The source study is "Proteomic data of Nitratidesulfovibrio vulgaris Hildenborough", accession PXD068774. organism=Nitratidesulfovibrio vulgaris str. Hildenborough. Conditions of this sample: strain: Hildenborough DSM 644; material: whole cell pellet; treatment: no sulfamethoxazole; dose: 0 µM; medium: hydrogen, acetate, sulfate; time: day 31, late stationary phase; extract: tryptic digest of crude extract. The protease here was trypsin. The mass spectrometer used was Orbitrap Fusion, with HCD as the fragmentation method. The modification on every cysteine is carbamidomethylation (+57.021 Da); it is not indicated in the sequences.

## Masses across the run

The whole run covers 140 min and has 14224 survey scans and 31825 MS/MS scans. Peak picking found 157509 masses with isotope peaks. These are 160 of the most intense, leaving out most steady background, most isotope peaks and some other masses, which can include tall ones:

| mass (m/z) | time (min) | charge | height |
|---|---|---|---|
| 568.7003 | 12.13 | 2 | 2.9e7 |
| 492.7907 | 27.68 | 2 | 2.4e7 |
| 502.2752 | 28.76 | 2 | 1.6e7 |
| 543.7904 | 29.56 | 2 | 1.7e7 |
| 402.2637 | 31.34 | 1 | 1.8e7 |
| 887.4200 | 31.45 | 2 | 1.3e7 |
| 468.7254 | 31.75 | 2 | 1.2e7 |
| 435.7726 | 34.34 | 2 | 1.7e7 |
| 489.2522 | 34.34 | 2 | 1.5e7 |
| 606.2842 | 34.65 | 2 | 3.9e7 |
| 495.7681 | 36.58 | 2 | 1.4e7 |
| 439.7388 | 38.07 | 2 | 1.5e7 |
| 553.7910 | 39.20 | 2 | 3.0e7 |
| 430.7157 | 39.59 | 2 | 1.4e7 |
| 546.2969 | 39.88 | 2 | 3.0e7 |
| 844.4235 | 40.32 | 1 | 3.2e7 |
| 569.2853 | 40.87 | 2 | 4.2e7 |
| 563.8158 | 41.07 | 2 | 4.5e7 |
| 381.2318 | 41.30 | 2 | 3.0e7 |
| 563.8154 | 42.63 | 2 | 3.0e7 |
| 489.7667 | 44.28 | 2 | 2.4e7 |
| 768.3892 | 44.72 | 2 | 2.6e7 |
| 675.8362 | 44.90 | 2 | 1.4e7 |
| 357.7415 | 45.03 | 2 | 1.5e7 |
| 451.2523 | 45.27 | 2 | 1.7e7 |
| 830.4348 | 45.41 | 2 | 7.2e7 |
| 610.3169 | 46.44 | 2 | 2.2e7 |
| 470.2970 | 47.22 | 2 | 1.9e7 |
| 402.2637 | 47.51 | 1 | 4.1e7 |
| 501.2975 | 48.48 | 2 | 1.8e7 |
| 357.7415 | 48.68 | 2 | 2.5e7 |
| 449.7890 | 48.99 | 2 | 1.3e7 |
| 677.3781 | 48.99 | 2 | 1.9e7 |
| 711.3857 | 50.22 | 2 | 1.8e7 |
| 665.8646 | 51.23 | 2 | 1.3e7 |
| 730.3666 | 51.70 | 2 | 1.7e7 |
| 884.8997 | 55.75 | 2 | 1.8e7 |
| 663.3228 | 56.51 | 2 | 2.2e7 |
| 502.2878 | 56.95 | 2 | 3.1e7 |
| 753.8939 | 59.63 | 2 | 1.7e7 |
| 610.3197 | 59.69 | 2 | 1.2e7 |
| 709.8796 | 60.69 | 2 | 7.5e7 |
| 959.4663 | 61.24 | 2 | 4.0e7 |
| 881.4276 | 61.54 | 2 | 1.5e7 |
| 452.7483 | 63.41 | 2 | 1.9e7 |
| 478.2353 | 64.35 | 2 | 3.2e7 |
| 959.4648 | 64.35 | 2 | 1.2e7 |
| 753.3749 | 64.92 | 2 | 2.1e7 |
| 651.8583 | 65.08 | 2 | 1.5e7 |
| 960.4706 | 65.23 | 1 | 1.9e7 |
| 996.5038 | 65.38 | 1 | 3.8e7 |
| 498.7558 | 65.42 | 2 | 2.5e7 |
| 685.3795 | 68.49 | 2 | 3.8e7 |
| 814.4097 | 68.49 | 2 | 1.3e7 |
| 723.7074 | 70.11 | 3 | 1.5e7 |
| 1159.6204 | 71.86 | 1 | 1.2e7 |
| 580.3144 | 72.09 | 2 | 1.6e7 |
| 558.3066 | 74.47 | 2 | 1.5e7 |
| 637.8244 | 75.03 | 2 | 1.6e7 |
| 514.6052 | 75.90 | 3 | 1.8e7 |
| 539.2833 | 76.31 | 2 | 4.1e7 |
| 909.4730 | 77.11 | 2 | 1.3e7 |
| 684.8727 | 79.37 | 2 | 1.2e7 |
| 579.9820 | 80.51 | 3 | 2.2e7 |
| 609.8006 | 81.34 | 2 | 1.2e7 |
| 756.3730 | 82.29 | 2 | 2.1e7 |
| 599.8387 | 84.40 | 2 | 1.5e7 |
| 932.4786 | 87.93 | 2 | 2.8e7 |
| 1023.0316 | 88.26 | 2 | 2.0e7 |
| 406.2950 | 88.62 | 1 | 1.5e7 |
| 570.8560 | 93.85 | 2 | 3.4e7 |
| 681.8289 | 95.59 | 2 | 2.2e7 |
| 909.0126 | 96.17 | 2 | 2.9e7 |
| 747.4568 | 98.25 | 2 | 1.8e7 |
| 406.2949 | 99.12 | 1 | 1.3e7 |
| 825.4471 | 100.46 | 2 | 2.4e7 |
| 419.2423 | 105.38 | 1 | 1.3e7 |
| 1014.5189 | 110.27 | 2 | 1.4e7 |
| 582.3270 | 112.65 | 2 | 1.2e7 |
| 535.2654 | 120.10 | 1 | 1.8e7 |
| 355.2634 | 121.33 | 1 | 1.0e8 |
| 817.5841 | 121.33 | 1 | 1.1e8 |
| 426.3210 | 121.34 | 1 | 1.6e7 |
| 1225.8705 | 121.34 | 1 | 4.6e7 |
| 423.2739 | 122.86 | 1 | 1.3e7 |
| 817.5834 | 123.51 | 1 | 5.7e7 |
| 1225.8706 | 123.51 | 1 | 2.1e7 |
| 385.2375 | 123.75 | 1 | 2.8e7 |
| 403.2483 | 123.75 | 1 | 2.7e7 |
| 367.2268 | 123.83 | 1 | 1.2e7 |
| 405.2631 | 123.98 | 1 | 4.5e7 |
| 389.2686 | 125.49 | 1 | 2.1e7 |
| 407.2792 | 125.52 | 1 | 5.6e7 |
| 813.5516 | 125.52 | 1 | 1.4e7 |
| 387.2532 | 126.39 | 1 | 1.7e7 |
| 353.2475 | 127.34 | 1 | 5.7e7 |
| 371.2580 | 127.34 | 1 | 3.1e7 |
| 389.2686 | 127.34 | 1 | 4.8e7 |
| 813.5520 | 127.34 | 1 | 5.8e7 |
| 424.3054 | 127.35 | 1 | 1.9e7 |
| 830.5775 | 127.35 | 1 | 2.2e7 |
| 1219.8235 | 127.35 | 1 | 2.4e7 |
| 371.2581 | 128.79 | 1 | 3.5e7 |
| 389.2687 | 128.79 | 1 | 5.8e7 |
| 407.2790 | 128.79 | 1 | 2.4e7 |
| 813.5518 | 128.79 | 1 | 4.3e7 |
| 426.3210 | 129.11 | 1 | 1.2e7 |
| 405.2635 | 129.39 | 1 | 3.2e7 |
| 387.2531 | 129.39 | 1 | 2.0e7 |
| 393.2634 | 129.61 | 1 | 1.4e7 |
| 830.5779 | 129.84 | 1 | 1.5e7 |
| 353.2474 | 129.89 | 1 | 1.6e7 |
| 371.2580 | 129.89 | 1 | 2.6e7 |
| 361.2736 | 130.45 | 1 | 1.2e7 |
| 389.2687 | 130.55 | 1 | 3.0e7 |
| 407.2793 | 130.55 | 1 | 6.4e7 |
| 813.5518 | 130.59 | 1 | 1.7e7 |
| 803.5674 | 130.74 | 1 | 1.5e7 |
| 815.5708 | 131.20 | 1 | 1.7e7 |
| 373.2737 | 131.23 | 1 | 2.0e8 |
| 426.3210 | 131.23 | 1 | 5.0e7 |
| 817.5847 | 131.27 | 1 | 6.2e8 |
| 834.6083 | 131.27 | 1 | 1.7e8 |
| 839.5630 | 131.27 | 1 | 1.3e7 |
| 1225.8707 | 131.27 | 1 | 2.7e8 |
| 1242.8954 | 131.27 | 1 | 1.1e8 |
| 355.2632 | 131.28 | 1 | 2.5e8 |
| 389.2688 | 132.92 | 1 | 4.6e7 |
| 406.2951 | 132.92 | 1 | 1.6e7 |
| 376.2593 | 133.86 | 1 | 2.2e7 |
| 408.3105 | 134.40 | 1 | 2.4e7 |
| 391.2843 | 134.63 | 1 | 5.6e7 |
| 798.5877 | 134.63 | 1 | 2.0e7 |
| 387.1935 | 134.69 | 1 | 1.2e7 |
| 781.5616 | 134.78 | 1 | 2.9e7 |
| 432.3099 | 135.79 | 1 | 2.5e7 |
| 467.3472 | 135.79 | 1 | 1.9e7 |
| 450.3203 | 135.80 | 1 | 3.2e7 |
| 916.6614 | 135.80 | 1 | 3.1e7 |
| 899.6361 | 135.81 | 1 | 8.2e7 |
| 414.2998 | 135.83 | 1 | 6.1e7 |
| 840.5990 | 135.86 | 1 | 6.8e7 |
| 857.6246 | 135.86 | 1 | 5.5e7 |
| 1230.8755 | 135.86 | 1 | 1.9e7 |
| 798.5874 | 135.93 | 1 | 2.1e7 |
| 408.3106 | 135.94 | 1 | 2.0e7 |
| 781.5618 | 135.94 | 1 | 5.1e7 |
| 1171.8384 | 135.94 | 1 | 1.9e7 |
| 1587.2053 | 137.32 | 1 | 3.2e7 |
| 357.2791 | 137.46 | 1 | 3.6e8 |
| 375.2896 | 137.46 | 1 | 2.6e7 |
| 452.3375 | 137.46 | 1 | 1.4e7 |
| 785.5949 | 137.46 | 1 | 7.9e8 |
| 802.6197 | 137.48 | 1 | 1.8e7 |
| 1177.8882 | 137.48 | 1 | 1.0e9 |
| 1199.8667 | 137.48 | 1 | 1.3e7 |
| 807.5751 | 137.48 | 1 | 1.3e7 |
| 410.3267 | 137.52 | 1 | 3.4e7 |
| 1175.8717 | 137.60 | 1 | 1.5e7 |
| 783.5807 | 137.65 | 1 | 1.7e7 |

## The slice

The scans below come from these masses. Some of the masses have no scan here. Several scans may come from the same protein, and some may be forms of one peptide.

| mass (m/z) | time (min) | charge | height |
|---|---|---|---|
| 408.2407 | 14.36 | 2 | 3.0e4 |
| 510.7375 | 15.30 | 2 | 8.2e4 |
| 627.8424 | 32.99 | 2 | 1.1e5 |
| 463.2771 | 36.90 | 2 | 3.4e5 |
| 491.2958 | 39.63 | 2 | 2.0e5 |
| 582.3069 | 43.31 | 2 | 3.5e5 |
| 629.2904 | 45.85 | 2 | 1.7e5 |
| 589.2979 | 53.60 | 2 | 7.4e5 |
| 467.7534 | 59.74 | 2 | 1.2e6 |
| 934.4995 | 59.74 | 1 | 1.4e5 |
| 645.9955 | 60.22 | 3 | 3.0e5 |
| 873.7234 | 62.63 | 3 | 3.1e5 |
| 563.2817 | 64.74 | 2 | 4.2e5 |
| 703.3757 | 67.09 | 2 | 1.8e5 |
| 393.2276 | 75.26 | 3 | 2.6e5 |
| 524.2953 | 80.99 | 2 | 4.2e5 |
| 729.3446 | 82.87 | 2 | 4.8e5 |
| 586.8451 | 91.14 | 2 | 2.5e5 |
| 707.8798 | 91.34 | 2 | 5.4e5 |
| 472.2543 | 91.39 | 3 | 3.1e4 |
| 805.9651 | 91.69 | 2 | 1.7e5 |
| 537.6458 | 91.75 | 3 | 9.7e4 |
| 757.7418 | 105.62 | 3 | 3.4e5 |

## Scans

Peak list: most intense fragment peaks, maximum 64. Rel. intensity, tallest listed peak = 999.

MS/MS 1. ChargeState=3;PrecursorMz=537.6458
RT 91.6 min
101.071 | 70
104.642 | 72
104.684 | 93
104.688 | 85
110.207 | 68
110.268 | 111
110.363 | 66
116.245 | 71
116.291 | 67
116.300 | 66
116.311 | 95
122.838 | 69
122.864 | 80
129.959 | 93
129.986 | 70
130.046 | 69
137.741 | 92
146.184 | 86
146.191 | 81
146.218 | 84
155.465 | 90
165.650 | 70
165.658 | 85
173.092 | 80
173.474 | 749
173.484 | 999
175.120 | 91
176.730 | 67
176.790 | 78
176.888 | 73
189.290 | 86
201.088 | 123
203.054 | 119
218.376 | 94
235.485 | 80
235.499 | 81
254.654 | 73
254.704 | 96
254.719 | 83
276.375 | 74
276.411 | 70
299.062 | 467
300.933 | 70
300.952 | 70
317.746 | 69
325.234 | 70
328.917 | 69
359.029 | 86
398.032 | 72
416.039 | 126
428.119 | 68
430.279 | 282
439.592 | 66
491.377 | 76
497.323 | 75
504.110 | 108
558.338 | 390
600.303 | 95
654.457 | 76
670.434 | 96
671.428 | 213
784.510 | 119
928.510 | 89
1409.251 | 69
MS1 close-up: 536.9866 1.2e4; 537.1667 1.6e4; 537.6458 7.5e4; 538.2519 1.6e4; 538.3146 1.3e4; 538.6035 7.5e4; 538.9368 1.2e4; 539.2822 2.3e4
Candidate: AEVTQAVQLLQGVVR (0.99)
What each peak is:
- 101.071: imm Q
- 173.092: a2
- 175.120: y1
- 201.088: b2
- 430.279: y4
- 558.338: y5
- 600.303: b6
- 671.428: y6
- 784.510: y7

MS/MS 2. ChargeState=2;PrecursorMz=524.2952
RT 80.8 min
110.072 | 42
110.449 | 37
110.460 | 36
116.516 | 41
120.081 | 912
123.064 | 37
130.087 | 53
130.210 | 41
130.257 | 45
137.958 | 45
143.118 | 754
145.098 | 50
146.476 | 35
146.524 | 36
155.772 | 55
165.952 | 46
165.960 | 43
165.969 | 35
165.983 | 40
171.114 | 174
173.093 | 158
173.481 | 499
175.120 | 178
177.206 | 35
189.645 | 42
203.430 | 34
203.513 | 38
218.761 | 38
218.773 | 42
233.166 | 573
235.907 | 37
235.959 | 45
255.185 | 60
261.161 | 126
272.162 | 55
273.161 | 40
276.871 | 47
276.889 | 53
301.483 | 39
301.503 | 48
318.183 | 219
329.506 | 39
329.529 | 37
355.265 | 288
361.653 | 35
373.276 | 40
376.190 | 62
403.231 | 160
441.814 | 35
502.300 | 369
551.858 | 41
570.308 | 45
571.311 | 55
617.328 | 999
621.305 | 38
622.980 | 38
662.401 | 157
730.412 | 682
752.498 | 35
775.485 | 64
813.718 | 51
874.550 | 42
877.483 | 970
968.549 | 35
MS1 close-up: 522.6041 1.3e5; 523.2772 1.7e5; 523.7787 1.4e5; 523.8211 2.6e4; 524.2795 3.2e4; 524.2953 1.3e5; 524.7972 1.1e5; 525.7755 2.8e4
Candidate: GIFLDVVER (0.99)
What each peak is:
- 120.081: imm F
- 143.118: a2
- 171.114: b2
- 175.120: y1
- 233.166: int IF-CO
- 261.161: int IF
- 318.183: b3
- 376.190: int FLD
- 403.231: y3
- 502.300: y4
- 617.328: y5
- 730.412: y6
- 877.483: y7

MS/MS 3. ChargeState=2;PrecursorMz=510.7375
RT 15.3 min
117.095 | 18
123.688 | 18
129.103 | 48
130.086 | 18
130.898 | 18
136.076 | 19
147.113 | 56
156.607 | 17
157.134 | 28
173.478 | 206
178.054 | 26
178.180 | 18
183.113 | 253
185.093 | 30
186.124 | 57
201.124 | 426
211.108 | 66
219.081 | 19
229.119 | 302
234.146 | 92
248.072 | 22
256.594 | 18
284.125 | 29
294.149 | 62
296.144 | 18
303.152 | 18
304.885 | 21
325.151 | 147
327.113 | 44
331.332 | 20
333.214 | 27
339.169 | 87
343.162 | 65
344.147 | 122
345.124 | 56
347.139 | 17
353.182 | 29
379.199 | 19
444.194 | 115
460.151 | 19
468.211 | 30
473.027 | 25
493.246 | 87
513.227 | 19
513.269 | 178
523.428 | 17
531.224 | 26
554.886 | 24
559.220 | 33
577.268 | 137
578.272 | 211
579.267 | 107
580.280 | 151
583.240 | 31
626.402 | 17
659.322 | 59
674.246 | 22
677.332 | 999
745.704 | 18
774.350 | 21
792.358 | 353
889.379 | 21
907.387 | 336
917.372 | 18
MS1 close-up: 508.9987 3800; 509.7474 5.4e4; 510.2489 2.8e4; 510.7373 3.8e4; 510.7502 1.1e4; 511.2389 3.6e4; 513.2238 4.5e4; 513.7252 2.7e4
Candidate: LDDPSCVSK (0.99)
What each peak is:
- 129.103: y1-H2O
- 130.086: y1-NH3
- 147.113: y1
- 185.093: int PS
- 201.124: a2
- 211.108: b2-H2O
- 229.119: b2
- 234.146: y2
- 248.072: int SC
- 327.113: int PSC-H2O
- 333.214: y3
- 339.169: y6²⁺
- 344.147: b3
- 345.124: int PSC
- 347.139: int SCV
- 444.194: int PSCV
- 460.151: int DPSC
- 493.246: y4
- 531.224: int PSCVS
- 580.280: y5
- 659.322: y6-H2O
- 677.332: y6
- 774.350: y7-H2O
- 792.358: y7
- 889.379: y8-H2O
- 907.387: y8

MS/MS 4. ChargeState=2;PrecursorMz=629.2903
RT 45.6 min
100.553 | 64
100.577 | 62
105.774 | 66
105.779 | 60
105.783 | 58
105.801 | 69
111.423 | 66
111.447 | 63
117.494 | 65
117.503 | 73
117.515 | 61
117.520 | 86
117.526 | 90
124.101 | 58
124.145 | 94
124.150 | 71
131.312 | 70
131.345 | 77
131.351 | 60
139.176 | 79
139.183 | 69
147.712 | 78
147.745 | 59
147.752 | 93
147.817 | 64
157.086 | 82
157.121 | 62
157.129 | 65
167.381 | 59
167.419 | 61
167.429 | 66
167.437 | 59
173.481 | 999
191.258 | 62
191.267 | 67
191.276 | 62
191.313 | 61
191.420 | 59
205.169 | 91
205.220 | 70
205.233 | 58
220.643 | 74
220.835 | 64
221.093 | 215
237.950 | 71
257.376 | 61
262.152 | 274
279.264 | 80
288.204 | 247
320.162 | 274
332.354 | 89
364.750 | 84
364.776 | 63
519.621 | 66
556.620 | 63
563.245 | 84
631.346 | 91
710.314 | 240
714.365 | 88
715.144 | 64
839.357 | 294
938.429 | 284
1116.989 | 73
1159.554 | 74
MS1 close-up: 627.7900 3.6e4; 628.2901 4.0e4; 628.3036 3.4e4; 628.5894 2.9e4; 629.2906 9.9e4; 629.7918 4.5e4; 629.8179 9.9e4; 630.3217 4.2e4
Candidate: YGVVEFDADSR (0.99)
What each peak is:
- 221.093: b2
- 262.152: y2
- 320.162: b3
- 563.245: y5
- 710.314: y6
- 839.357: y7
- 938.429: y8

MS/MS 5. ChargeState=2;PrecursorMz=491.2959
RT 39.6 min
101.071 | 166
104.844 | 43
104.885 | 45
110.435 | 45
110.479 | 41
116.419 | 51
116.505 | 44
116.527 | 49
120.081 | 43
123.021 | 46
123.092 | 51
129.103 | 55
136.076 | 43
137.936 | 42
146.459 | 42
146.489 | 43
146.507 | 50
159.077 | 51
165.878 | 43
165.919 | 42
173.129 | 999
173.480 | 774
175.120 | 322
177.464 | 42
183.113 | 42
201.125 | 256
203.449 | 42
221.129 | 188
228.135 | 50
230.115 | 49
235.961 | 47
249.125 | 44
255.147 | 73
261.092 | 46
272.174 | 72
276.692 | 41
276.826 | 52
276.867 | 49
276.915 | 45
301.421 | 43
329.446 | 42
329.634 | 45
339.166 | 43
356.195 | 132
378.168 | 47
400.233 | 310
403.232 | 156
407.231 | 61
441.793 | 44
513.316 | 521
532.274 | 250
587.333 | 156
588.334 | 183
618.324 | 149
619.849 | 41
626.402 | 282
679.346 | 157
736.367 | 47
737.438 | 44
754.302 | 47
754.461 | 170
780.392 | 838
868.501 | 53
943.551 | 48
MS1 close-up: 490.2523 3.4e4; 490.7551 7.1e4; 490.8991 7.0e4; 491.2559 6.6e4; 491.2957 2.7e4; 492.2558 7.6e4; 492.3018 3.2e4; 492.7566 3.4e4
Candidate: LNQILGAPR (0.99)
What each peak is:
- 101.071: imm Q
- 175.120: y1
- 228.135: b2
- 255.147: y2-NH3
- 272.174: y2
- 339.166: b3-NH3
- 356.195: b3
- 400.233: y4
- 513.316: y5
- 626.402: y6
- 737.438: y7-NH3
- 754.461: y7
- 868.501: y8

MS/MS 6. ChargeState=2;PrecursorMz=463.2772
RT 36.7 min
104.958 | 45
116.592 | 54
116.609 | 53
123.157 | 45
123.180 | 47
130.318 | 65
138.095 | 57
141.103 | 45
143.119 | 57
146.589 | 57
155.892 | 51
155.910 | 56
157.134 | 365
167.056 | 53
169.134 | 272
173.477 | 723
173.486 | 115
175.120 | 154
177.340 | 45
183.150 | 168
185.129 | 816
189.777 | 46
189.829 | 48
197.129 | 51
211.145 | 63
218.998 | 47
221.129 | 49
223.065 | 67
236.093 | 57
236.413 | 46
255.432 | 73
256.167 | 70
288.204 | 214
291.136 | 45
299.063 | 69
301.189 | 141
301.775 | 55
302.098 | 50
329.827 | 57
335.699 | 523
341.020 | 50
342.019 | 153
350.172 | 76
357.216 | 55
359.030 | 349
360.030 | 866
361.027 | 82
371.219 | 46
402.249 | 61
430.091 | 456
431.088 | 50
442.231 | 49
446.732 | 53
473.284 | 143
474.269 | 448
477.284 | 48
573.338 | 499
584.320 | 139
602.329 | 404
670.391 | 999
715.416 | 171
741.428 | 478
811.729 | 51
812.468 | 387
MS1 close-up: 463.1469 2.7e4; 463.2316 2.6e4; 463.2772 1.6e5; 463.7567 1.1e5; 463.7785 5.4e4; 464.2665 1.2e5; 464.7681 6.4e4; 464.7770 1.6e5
Candidate: IAAPVGELR (0.99)
What each peak is:
- 157.134: a2
- 169.134: int PV-CO
- 175.120: y1
- 185.129: b2
- 197.129: int PV
- 256.167: b3
- 288.204: y2
- 335.699: y6²⁺
- 371.219: y7²⁺
- 474.269: y4
- 573.338: y5
- 670.391: y6
- 741.428: y7
- 812.468: y8

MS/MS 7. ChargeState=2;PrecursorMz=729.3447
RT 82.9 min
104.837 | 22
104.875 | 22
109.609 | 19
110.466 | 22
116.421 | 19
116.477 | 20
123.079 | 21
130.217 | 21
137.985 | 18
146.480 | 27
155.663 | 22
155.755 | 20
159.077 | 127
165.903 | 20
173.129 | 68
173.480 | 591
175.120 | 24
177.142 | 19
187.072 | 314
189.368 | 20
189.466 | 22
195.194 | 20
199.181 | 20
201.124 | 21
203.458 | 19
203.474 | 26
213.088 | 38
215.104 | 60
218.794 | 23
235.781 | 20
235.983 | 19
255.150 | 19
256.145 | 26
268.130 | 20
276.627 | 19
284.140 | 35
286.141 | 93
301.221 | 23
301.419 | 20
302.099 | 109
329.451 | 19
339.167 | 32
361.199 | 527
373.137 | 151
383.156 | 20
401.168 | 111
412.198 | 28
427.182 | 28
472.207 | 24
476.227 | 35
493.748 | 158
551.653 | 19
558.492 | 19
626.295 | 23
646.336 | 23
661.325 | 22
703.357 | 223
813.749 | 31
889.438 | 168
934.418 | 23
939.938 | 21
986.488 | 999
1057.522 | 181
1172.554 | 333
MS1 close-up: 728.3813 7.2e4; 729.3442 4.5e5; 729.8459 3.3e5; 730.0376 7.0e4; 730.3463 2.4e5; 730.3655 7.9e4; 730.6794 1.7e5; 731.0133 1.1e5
Candidate: DAVDAPWGAVDWR (0.99)
What each peak is:
- 159.077: a2
- 175.120: y1
- 187.072: b2
- 215.104: int VD
- 256.145: int PW-CO
- 268.130: b3-H2O
- 284.140: int PW
- 286.141: b3
- 361.199: y2
- 383.156: b4-H2O
- 401.168: b4
- 412.198: int APWG
- 472.207: b5
- 476.227: y3
- 493.748: y8²⁺
- 626.295: int PWGAVD
- 646.336: y5
- 703.357: y6
- 889.438: y7
- 986.488: y8
- 1057.522: y9
- 1172.554: y10

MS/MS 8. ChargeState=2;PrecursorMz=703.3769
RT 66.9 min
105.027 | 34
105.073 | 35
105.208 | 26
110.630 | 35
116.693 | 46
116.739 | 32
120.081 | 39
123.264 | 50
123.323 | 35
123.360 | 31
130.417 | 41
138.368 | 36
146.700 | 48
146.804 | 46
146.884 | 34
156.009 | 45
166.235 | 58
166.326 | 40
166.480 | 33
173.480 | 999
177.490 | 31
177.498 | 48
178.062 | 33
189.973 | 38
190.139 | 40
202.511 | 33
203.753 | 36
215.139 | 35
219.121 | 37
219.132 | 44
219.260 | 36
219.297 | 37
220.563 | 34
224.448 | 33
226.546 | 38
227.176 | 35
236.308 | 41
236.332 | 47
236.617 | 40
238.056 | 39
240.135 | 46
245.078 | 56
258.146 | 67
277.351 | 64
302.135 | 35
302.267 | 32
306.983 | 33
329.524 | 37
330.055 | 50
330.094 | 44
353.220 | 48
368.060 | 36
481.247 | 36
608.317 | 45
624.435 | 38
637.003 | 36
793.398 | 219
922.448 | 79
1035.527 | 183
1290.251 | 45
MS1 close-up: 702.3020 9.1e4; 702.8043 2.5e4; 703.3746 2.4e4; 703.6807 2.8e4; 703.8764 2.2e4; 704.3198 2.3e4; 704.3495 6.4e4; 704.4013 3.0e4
Candidate: GVTLLEGQGAFTGR (0.90)
What each peak is:
- 120.081: imm F
- 240.135: b3-H2O
- 258.146: b3
- 353.220: b4-H2O
- 608.317: y6
- 793.398: y8
- 922.448: y9
- 1035.527: y10

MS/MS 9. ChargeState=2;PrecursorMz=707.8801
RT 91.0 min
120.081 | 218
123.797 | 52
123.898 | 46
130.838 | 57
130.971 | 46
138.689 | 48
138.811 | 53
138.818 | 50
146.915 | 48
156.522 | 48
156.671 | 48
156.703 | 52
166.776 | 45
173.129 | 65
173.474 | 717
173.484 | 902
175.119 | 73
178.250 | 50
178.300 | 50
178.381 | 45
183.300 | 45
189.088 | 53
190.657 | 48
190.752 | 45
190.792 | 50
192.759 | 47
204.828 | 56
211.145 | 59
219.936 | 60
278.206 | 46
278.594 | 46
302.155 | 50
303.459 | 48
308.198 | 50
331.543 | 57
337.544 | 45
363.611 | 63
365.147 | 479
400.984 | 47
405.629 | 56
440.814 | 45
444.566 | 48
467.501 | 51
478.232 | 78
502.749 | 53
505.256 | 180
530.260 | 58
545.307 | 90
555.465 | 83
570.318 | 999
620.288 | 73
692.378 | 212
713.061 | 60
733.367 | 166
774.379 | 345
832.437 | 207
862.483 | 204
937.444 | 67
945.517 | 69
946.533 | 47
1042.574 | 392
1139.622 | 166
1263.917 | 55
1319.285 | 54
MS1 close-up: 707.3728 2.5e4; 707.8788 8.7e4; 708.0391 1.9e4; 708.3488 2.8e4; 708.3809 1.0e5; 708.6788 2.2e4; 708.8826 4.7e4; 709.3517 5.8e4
Candidate: AGFPPLVIDAAGMR (0.99)
What each peak is:
- 120.081: imm F
- 175.119: y1
- 308.198: int PPL
- 505.256: y5
- 570.318: y11²⁺
- 620.288: y6
- 733.367: y7
- 832.437: y8
- 945.517: y9
- 1042.574: y10
- 1139.622: y11

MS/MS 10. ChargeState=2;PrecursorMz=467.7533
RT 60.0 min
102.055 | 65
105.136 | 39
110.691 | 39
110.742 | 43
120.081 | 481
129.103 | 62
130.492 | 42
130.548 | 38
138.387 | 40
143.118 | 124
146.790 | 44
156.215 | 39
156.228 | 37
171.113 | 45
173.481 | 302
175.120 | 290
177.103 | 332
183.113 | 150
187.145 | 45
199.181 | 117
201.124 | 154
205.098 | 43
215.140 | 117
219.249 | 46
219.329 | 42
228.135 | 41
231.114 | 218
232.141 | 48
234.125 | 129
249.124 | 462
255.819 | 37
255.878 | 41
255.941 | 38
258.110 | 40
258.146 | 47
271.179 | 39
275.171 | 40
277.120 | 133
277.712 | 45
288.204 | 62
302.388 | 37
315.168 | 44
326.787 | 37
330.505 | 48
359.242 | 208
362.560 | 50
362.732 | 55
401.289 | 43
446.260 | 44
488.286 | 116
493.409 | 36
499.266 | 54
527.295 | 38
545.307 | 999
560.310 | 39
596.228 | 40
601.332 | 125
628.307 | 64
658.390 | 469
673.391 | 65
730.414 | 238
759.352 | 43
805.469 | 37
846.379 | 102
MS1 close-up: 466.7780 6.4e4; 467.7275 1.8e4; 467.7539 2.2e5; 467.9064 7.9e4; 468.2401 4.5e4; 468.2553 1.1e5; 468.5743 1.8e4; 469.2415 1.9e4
Candidate: EFLGEALR (0.99)
What each peak is:
- 102.055: a1
- 120.081: imm F
- 143.118: int LG-CO
- 171.113: int LG
- 175.120: y1
- 249.124: a2
- 258.110: int GEA
- 271.179: y2-NH3
- 277.120: b2
- 288.204: y2
- 359.242: y3
- 488.286: y4
- 527.295: y5-H2O
- 545.307: y5
- 658.390: y6

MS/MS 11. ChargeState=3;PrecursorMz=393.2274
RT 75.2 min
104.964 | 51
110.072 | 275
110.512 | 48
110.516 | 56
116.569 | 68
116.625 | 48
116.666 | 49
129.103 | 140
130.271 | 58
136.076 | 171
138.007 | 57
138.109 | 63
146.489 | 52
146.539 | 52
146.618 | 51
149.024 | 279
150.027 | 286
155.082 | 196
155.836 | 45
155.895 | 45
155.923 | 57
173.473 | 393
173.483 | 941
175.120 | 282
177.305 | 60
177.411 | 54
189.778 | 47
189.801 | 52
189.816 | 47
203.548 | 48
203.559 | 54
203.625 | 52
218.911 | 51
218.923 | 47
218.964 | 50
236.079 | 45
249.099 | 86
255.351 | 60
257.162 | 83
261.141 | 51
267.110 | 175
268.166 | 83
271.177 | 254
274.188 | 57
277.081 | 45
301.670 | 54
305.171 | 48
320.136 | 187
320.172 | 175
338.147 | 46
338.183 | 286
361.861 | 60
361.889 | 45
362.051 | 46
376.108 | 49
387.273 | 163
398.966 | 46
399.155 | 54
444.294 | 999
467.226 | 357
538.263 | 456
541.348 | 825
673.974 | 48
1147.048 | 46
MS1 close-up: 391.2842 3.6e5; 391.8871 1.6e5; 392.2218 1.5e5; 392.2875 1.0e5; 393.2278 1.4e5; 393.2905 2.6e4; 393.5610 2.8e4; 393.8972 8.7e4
Candidate: SLHEAVPGLVR (0.99)
What each peak is:
- 110.072: imm H
- 155.082: int PG
- 175.120: y1
- 249.099: int HE-H2O
- 257.162: y2-NH3
- 267.110: int HE
- 268.166: int AVP
- 271.177: y5²⁺
- 274.188: y2
- 320.136: int HEA-H2O
- 320.172: b3-H2O
- 338.147: int HEA
- 338.183: b3
- 387.273: y3
- 444.294: y4
- 467.226: b4
- 538.263: b5
- 541.348: y5

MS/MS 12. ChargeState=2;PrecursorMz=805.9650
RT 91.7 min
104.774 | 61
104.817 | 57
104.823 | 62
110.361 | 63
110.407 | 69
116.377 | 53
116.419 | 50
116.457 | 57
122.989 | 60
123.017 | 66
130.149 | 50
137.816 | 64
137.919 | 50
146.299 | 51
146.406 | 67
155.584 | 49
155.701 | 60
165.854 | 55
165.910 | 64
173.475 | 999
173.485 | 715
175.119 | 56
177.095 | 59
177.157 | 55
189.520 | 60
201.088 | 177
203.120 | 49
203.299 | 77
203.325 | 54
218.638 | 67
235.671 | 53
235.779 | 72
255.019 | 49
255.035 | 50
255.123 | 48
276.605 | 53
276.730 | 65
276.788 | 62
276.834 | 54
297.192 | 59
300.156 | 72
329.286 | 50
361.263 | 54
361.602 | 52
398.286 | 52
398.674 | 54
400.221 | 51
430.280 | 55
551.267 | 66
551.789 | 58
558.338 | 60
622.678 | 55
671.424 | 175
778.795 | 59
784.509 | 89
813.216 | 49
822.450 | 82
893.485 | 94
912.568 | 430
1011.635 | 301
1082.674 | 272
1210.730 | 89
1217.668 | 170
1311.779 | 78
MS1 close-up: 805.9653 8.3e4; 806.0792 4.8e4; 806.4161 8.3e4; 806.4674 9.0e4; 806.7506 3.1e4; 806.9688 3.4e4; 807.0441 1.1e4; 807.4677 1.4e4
Same neutral mass as scan 1, at another charge and at about the same time. Recurring here: that scan's b2, y1, y4, y5, y6 and y7.
Candidate: AEVTQAVQLLQGVVR (0.99)
What each peak is:
- 175.119: y1
- 201.088: b2
- 300.156: b3
- 400.221: int VTQA
- 430.280: y4
- 558.338: y5
- 671.424: y6
- 784.509: y7
- 912.568: y8
- 1011.635: y9
- 1082.674: y10
- 1210.730: y11
- 1311.779: y12

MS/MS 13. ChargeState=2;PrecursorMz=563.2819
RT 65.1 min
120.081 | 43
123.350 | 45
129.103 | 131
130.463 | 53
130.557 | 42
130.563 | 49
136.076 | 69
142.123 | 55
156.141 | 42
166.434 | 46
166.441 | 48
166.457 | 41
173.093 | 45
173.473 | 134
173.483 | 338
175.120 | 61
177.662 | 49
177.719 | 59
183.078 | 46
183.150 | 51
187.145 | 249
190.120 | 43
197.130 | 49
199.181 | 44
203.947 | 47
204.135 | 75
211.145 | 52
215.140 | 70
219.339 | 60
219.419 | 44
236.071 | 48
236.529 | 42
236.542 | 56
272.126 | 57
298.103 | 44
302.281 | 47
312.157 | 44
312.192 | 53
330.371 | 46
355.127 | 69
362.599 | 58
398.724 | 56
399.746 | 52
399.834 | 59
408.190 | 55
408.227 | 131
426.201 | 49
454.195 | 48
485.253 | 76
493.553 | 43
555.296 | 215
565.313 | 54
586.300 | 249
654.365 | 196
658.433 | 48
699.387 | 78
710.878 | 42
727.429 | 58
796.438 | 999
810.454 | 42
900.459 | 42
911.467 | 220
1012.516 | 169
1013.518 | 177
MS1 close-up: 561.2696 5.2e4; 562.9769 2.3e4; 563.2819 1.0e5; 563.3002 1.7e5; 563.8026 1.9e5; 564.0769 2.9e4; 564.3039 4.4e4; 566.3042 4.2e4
Candidate: EADGVVFGFGK (0.99)
What each peak is:
- 120.081: imm F
- 129.103: y1-H2O
- 173.093: a2
- 183.078: b2-H2O
- 204.135: y2
- 298.103: b3-H2O
- 355.127: b4-H2O
- 408.227: y4
- 454.195: b5-H2O
- 555.296: y5
- 654.365: y6
- 810.454: y8
Looks chimeric with: ITDPLTFYR, 2+, precursor 563.30. Ions: y1 175.120, b2 215.140, y3 485.253, y4 586.300, y5 699.387, y6 796.438, y7 911.467, y8 1012.516

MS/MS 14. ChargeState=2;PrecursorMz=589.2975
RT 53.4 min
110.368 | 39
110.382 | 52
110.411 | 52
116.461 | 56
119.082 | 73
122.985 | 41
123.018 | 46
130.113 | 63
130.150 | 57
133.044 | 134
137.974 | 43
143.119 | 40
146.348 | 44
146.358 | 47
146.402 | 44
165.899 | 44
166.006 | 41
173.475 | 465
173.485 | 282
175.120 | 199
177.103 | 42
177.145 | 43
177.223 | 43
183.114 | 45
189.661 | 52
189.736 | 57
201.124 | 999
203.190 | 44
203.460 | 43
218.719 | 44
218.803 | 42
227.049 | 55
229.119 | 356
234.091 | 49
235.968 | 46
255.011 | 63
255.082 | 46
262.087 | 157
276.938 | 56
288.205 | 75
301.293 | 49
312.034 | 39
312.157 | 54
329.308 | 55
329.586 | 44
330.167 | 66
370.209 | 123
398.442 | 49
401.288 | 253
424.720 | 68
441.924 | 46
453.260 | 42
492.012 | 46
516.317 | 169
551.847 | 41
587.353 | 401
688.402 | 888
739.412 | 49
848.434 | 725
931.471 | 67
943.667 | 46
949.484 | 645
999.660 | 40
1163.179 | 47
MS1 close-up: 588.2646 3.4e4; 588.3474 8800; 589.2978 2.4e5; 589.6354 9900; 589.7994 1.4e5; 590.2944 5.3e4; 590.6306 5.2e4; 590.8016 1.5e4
Candidate: DLTCTADILR (0.99)
What each peak is:
- 133.044: imm C(cam)
- 175.120: y1
- 201.124: a2
- 229.119: b2
- 234.091: int TC-CO
- 262.087: int TC
- 288.205: y2
- 312.157: b3-H2O
- 330.167: b3
- 401.288: y3
- 424.720: y7²⁺
- 516.317: y4
- 587.353: y5
- 688.402: y6
- 848.434: y7
- 931.471: y8-H2O
- 949.484: y8

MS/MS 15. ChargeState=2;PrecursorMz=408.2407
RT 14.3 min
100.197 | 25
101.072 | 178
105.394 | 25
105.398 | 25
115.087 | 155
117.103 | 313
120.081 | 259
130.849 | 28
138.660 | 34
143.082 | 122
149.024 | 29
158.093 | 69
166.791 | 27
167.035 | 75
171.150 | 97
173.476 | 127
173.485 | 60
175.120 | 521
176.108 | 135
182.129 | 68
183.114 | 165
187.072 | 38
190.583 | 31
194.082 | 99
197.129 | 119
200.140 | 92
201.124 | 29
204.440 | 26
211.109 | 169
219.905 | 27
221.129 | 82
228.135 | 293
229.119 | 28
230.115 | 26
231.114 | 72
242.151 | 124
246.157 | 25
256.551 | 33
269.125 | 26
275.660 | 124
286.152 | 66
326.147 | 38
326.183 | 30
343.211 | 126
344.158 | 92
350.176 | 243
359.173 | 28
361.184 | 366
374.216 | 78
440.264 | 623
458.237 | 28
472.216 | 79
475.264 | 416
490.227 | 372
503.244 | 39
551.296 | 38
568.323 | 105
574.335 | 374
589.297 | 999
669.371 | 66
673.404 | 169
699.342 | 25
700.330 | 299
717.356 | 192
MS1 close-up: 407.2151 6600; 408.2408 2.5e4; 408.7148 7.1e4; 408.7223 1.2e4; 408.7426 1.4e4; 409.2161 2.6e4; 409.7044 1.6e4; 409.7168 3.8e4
Candidate: AAVVTAQR (0.99)
What each peak is:
- 101.072: imm Q
- 115.087: a2
- 143.082: b2
- 158.093: y1-NH3
- 175.120: y1
- 242.151: b3
- 286.152: y2-NH3
- 374.216: y3
- 458.237: y4-NH3
- 475.264: y4
- 574.335: y5
- 673.404: y6

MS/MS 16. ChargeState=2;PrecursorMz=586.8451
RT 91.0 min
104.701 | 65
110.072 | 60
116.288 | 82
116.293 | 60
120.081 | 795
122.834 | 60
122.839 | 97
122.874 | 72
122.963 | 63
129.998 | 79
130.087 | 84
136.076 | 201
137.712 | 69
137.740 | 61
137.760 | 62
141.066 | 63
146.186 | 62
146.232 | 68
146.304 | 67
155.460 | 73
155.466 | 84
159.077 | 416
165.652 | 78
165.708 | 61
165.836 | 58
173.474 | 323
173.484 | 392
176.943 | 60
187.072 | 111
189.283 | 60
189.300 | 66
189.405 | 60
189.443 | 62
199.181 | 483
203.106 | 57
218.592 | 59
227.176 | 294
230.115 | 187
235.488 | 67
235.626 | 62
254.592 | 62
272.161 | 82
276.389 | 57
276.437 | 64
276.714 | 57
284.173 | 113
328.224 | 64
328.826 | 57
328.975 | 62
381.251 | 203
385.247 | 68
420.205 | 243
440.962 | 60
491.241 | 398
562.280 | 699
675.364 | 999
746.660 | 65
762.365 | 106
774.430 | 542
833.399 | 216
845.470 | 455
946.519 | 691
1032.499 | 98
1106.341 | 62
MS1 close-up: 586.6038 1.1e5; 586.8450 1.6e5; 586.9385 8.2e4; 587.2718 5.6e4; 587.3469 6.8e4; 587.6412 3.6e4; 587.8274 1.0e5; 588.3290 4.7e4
Candidate: LLTAVLAAGMGR (0.99)
What each peak is:
- 199.181: a2
- 227.176: b2
- 272.161: int TAV
- 328.224: b3
- 381.251: b4-H2O
- 385.247: int LTAV
- 420.205: y4
- 491.241: y5
- 562.280: y6
- 675.364: y7
- 774.430: y8
- 845.470: y9
- 946.519: y10

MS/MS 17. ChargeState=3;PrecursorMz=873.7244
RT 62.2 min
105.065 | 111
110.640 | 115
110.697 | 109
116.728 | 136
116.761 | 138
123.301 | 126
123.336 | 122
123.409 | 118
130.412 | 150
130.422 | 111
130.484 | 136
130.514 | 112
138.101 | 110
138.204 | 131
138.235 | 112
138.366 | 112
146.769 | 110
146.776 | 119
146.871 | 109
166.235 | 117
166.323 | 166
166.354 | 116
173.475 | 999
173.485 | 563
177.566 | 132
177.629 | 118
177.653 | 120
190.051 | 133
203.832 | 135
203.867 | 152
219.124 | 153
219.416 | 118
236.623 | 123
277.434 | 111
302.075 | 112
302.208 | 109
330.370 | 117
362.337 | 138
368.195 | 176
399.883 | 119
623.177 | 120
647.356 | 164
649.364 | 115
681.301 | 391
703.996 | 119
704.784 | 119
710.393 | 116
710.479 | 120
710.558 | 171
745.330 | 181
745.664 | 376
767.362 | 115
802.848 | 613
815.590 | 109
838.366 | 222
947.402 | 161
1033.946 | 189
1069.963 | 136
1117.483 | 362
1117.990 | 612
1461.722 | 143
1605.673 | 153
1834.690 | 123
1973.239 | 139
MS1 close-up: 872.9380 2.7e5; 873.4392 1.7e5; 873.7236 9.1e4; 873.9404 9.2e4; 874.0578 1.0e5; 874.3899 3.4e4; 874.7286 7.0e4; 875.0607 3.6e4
Candidate: GVAGTPAGGFEAPVSCDVHESGTTCR (0.60)
What each peak is:
- 368.195: b5-H2O
- 681.301: y6
- 704.784: y12²⁺
- 802.848: y14²⁺
- 838.366: y15²⁺
- 947.402: y8
- 1117.483: y21²⁺
- 1117.990: y21²⁺ iso1

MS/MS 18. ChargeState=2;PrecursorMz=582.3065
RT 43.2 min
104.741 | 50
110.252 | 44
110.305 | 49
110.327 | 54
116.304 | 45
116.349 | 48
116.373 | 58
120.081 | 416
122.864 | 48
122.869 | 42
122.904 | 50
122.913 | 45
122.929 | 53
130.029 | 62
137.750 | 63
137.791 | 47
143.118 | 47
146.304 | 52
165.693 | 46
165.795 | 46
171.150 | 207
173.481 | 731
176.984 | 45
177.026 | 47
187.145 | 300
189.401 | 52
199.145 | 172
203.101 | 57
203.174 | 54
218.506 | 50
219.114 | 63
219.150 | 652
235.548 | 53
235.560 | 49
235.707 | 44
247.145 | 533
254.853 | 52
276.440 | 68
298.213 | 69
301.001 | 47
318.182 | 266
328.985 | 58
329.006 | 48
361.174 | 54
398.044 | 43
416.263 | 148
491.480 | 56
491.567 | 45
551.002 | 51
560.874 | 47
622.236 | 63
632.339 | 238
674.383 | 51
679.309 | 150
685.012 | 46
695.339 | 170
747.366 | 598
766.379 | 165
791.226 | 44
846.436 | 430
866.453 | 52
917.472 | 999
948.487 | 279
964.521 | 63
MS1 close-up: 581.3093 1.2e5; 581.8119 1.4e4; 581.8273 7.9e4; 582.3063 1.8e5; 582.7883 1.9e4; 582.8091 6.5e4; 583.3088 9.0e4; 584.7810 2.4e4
Candidate: VFAVDTDAVAR (0.99)
What each peak is:
- 120.081: imm F
- 219.114: int FA
- 219.150: a2
- 247.145: b2
- 318.182: b3
- 416.263: y4
- 632.339: y6
- 747.366: y7
- 846.436: y8
- 917.472: y9

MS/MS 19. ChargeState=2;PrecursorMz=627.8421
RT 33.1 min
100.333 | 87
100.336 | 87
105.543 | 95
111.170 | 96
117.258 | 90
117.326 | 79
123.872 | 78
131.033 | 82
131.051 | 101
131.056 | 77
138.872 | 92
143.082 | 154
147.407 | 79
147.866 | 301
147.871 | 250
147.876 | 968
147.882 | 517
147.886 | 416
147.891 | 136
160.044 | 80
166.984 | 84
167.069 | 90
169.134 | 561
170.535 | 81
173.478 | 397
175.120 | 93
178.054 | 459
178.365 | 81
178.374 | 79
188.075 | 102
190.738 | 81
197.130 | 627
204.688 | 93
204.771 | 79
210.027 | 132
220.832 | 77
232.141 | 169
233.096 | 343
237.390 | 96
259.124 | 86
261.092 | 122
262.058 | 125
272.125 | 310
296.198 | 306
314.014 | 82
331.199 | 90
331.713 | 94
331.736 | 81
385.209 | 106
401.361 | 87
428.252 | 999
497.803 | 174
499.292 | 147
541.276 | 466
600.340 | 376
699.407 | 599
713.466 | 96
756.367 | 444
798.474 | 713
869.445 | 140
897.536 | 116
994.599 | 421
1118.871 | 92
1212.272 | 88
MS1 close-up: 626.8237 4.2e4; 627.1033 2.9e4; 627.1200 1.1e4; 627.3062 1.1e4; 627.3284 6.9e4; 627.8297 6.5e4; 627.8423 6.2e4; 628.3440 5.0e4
Candidate: MEPVVVTAPPSK (0.99)
What each peak is:
- 233.096: a2
- 261.092: b2
- 296.198: int PVV
- 331.199: y3
- 428.252: y4
- 497.803: y10²⁺
- 499.292: y5
- 600.340: y6
- 699.407: y7
- 798.474: y8
- 897.536: y9
- 994.599: y10
Looks chimeric with: AAELLQSPPDGR, 2+, precursor 627.33. Ions: b2 143.082, y1 175.120, y2 232.141, b3 272.125, b4 385.209, y5 541.276, y7 756.367

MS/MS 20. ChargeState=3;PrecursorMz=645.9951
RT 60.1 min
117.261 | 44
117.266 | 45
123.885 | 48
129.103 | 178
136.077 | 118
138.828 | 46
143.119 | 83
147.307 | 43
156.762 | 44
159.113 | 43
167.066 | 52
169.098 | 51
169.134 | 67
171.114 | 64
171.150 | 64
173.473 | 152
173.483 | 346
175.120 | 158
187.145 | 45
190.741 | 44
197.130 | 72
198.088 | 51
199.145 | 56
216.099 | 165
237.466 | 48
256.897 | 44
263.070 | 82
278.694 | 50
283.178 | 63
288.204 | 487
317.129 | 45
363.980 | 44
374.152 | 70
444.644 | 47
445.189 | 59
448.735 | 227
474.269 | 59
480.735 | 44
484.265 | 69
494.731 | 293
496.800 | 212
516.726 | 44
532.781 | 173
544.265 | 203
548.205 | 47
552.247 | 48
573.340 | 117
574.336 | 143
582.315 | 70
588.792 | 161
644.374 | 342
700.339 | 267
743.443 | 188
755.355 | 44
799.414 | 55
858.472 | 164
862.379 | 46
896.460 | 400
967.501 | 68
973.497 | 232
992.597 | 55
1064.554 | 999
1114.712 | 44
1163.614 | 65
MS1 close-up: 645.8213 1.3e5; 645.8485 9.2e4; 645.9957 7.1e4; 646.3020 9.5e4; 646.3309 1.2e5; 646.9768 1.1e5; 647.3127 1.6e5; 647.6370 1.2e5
Candidate: GGTLAGCGVVPAPVSETAHR (0.90)
What each peak is:
- 175.120: y1
- 198.088: b3-H2O
- 216.099: b3
- 317.129: int CGV
- 374.152: int GCGV
- 448.735: y8²⁺
- 484.265: y4
- 532.781: y10²⁺
- 582.315: y11²⁺
- 700.339: y6
- 755.355: b9-H2O
- 799.414: y7
- 896.460: y8
- 967.501: y9
- 1064.554: y10
- 1163.614: y11
Looks chimeric with: GLM[Oxidation]DDVAVADIR, 2+, precursor 645.82. Ions: b2 171.114, y2 288.204, y4 474.269, b5 548.205, y5 573.340, y6 644.374, y7 743.443, y8 858.472, y9 973.497

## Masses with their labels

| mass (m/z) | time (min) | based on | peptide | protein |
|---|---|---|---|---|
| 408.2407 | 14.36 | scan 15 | AAVVTAQR | Hpt domain protein/STAS domain protein (Q72C53) |
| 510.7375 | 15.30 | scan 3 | LDDPSCVSK | aroA |
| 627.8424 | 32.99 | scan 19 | MEPVVVTAPPSK | aroA |
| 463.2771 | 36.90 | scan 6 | IAAPVGELR | aroA |
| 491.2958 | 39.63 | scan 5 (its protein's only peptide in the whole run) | LNQILGAPR | Flagellar protein FliL (Q72G16) (rests on one peptide) |
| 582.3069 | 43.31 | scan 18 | VFAVDTDAVAR | Hpt domain protein/STAS domain protein (Q72C53) |
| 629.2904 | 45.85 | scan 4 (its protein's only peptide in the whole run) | YGVVEFDADSR | rfbA (rests on one peptide) |
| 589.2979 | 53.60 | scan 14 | DLTCTADILR | aroA |
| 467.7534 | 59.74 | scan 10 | EFLGEALR | Hpt domain protein/STAS domain protein (Q72C53) |
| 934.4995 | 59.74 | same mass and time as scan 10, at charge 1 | EFLGEALR | Hpt domain protein/STAS domain protein (Q72C53) |
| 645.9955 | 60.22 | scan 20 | GGTLAGCGVVPAPVSETAHR | Hpt domain protein/STAS domain protein (Q72C53) |
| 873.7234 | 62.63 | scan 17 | GVAGTPAGGFEAPVSCDVHESGTTCR (uncertain) | aroA, if the peptide is right |
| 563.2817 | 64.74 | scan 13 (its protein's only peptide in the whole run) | EADGVVFGFGK | DVU_0534 (rests on one peptide) |
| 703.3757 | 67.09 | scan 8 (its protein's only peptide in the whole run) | GVTLLEGQGAFTGR | Membrane protein, putative (Q727T1) (rests on one peptide) |
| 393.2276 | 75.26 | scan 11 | SLHEAVPGLVR | aroA |
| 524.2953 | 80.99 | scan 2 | GIFLDVVER | hisF |
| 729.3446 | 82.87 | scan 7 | DAVDAPWGAVDWR | aroA |
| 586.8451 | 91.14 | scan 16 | LLTAVLAAGMGR | aroA |
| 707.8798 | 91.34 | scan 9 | AGFPPLVIDAAGMR | aroA |
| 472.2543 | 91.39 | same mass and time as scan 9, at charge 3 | AGFPPLVIDAAGMR | aroA |
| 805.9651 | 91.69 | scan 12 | AEVTQAVQLLQGVVR | Hpt domain protein/STAS domain protein (Q72C53) |
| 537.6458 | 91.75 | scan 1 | AEVTQAVQLLQGVVR | Hpt domain protein/STAS domain protein (Q72C53) |
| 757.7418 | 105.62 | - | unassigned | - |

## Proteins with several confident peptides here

- Scans 1, 10, 12, 15, 18 and 20: 5 peptides of Hpt domain protein/STAS domain protein (DVU_1431, Q72C53). These scans cover residues 13-20, 122-136, 247-257, 682-689 and 691-710 of its 731 residues.
- Scans 3, 6, 7, 9, 11, 14, 16 and 19: 8 peptides of 3-phosphoshikimate 1-carboxyvinyltransferase (aroA, Q72EV5). These scans cover residues 1-12, 39-48, 92-103, 137-150, 213-236, 357-365 and 417-425 of its 439 residues. Scan 17 may belong here too.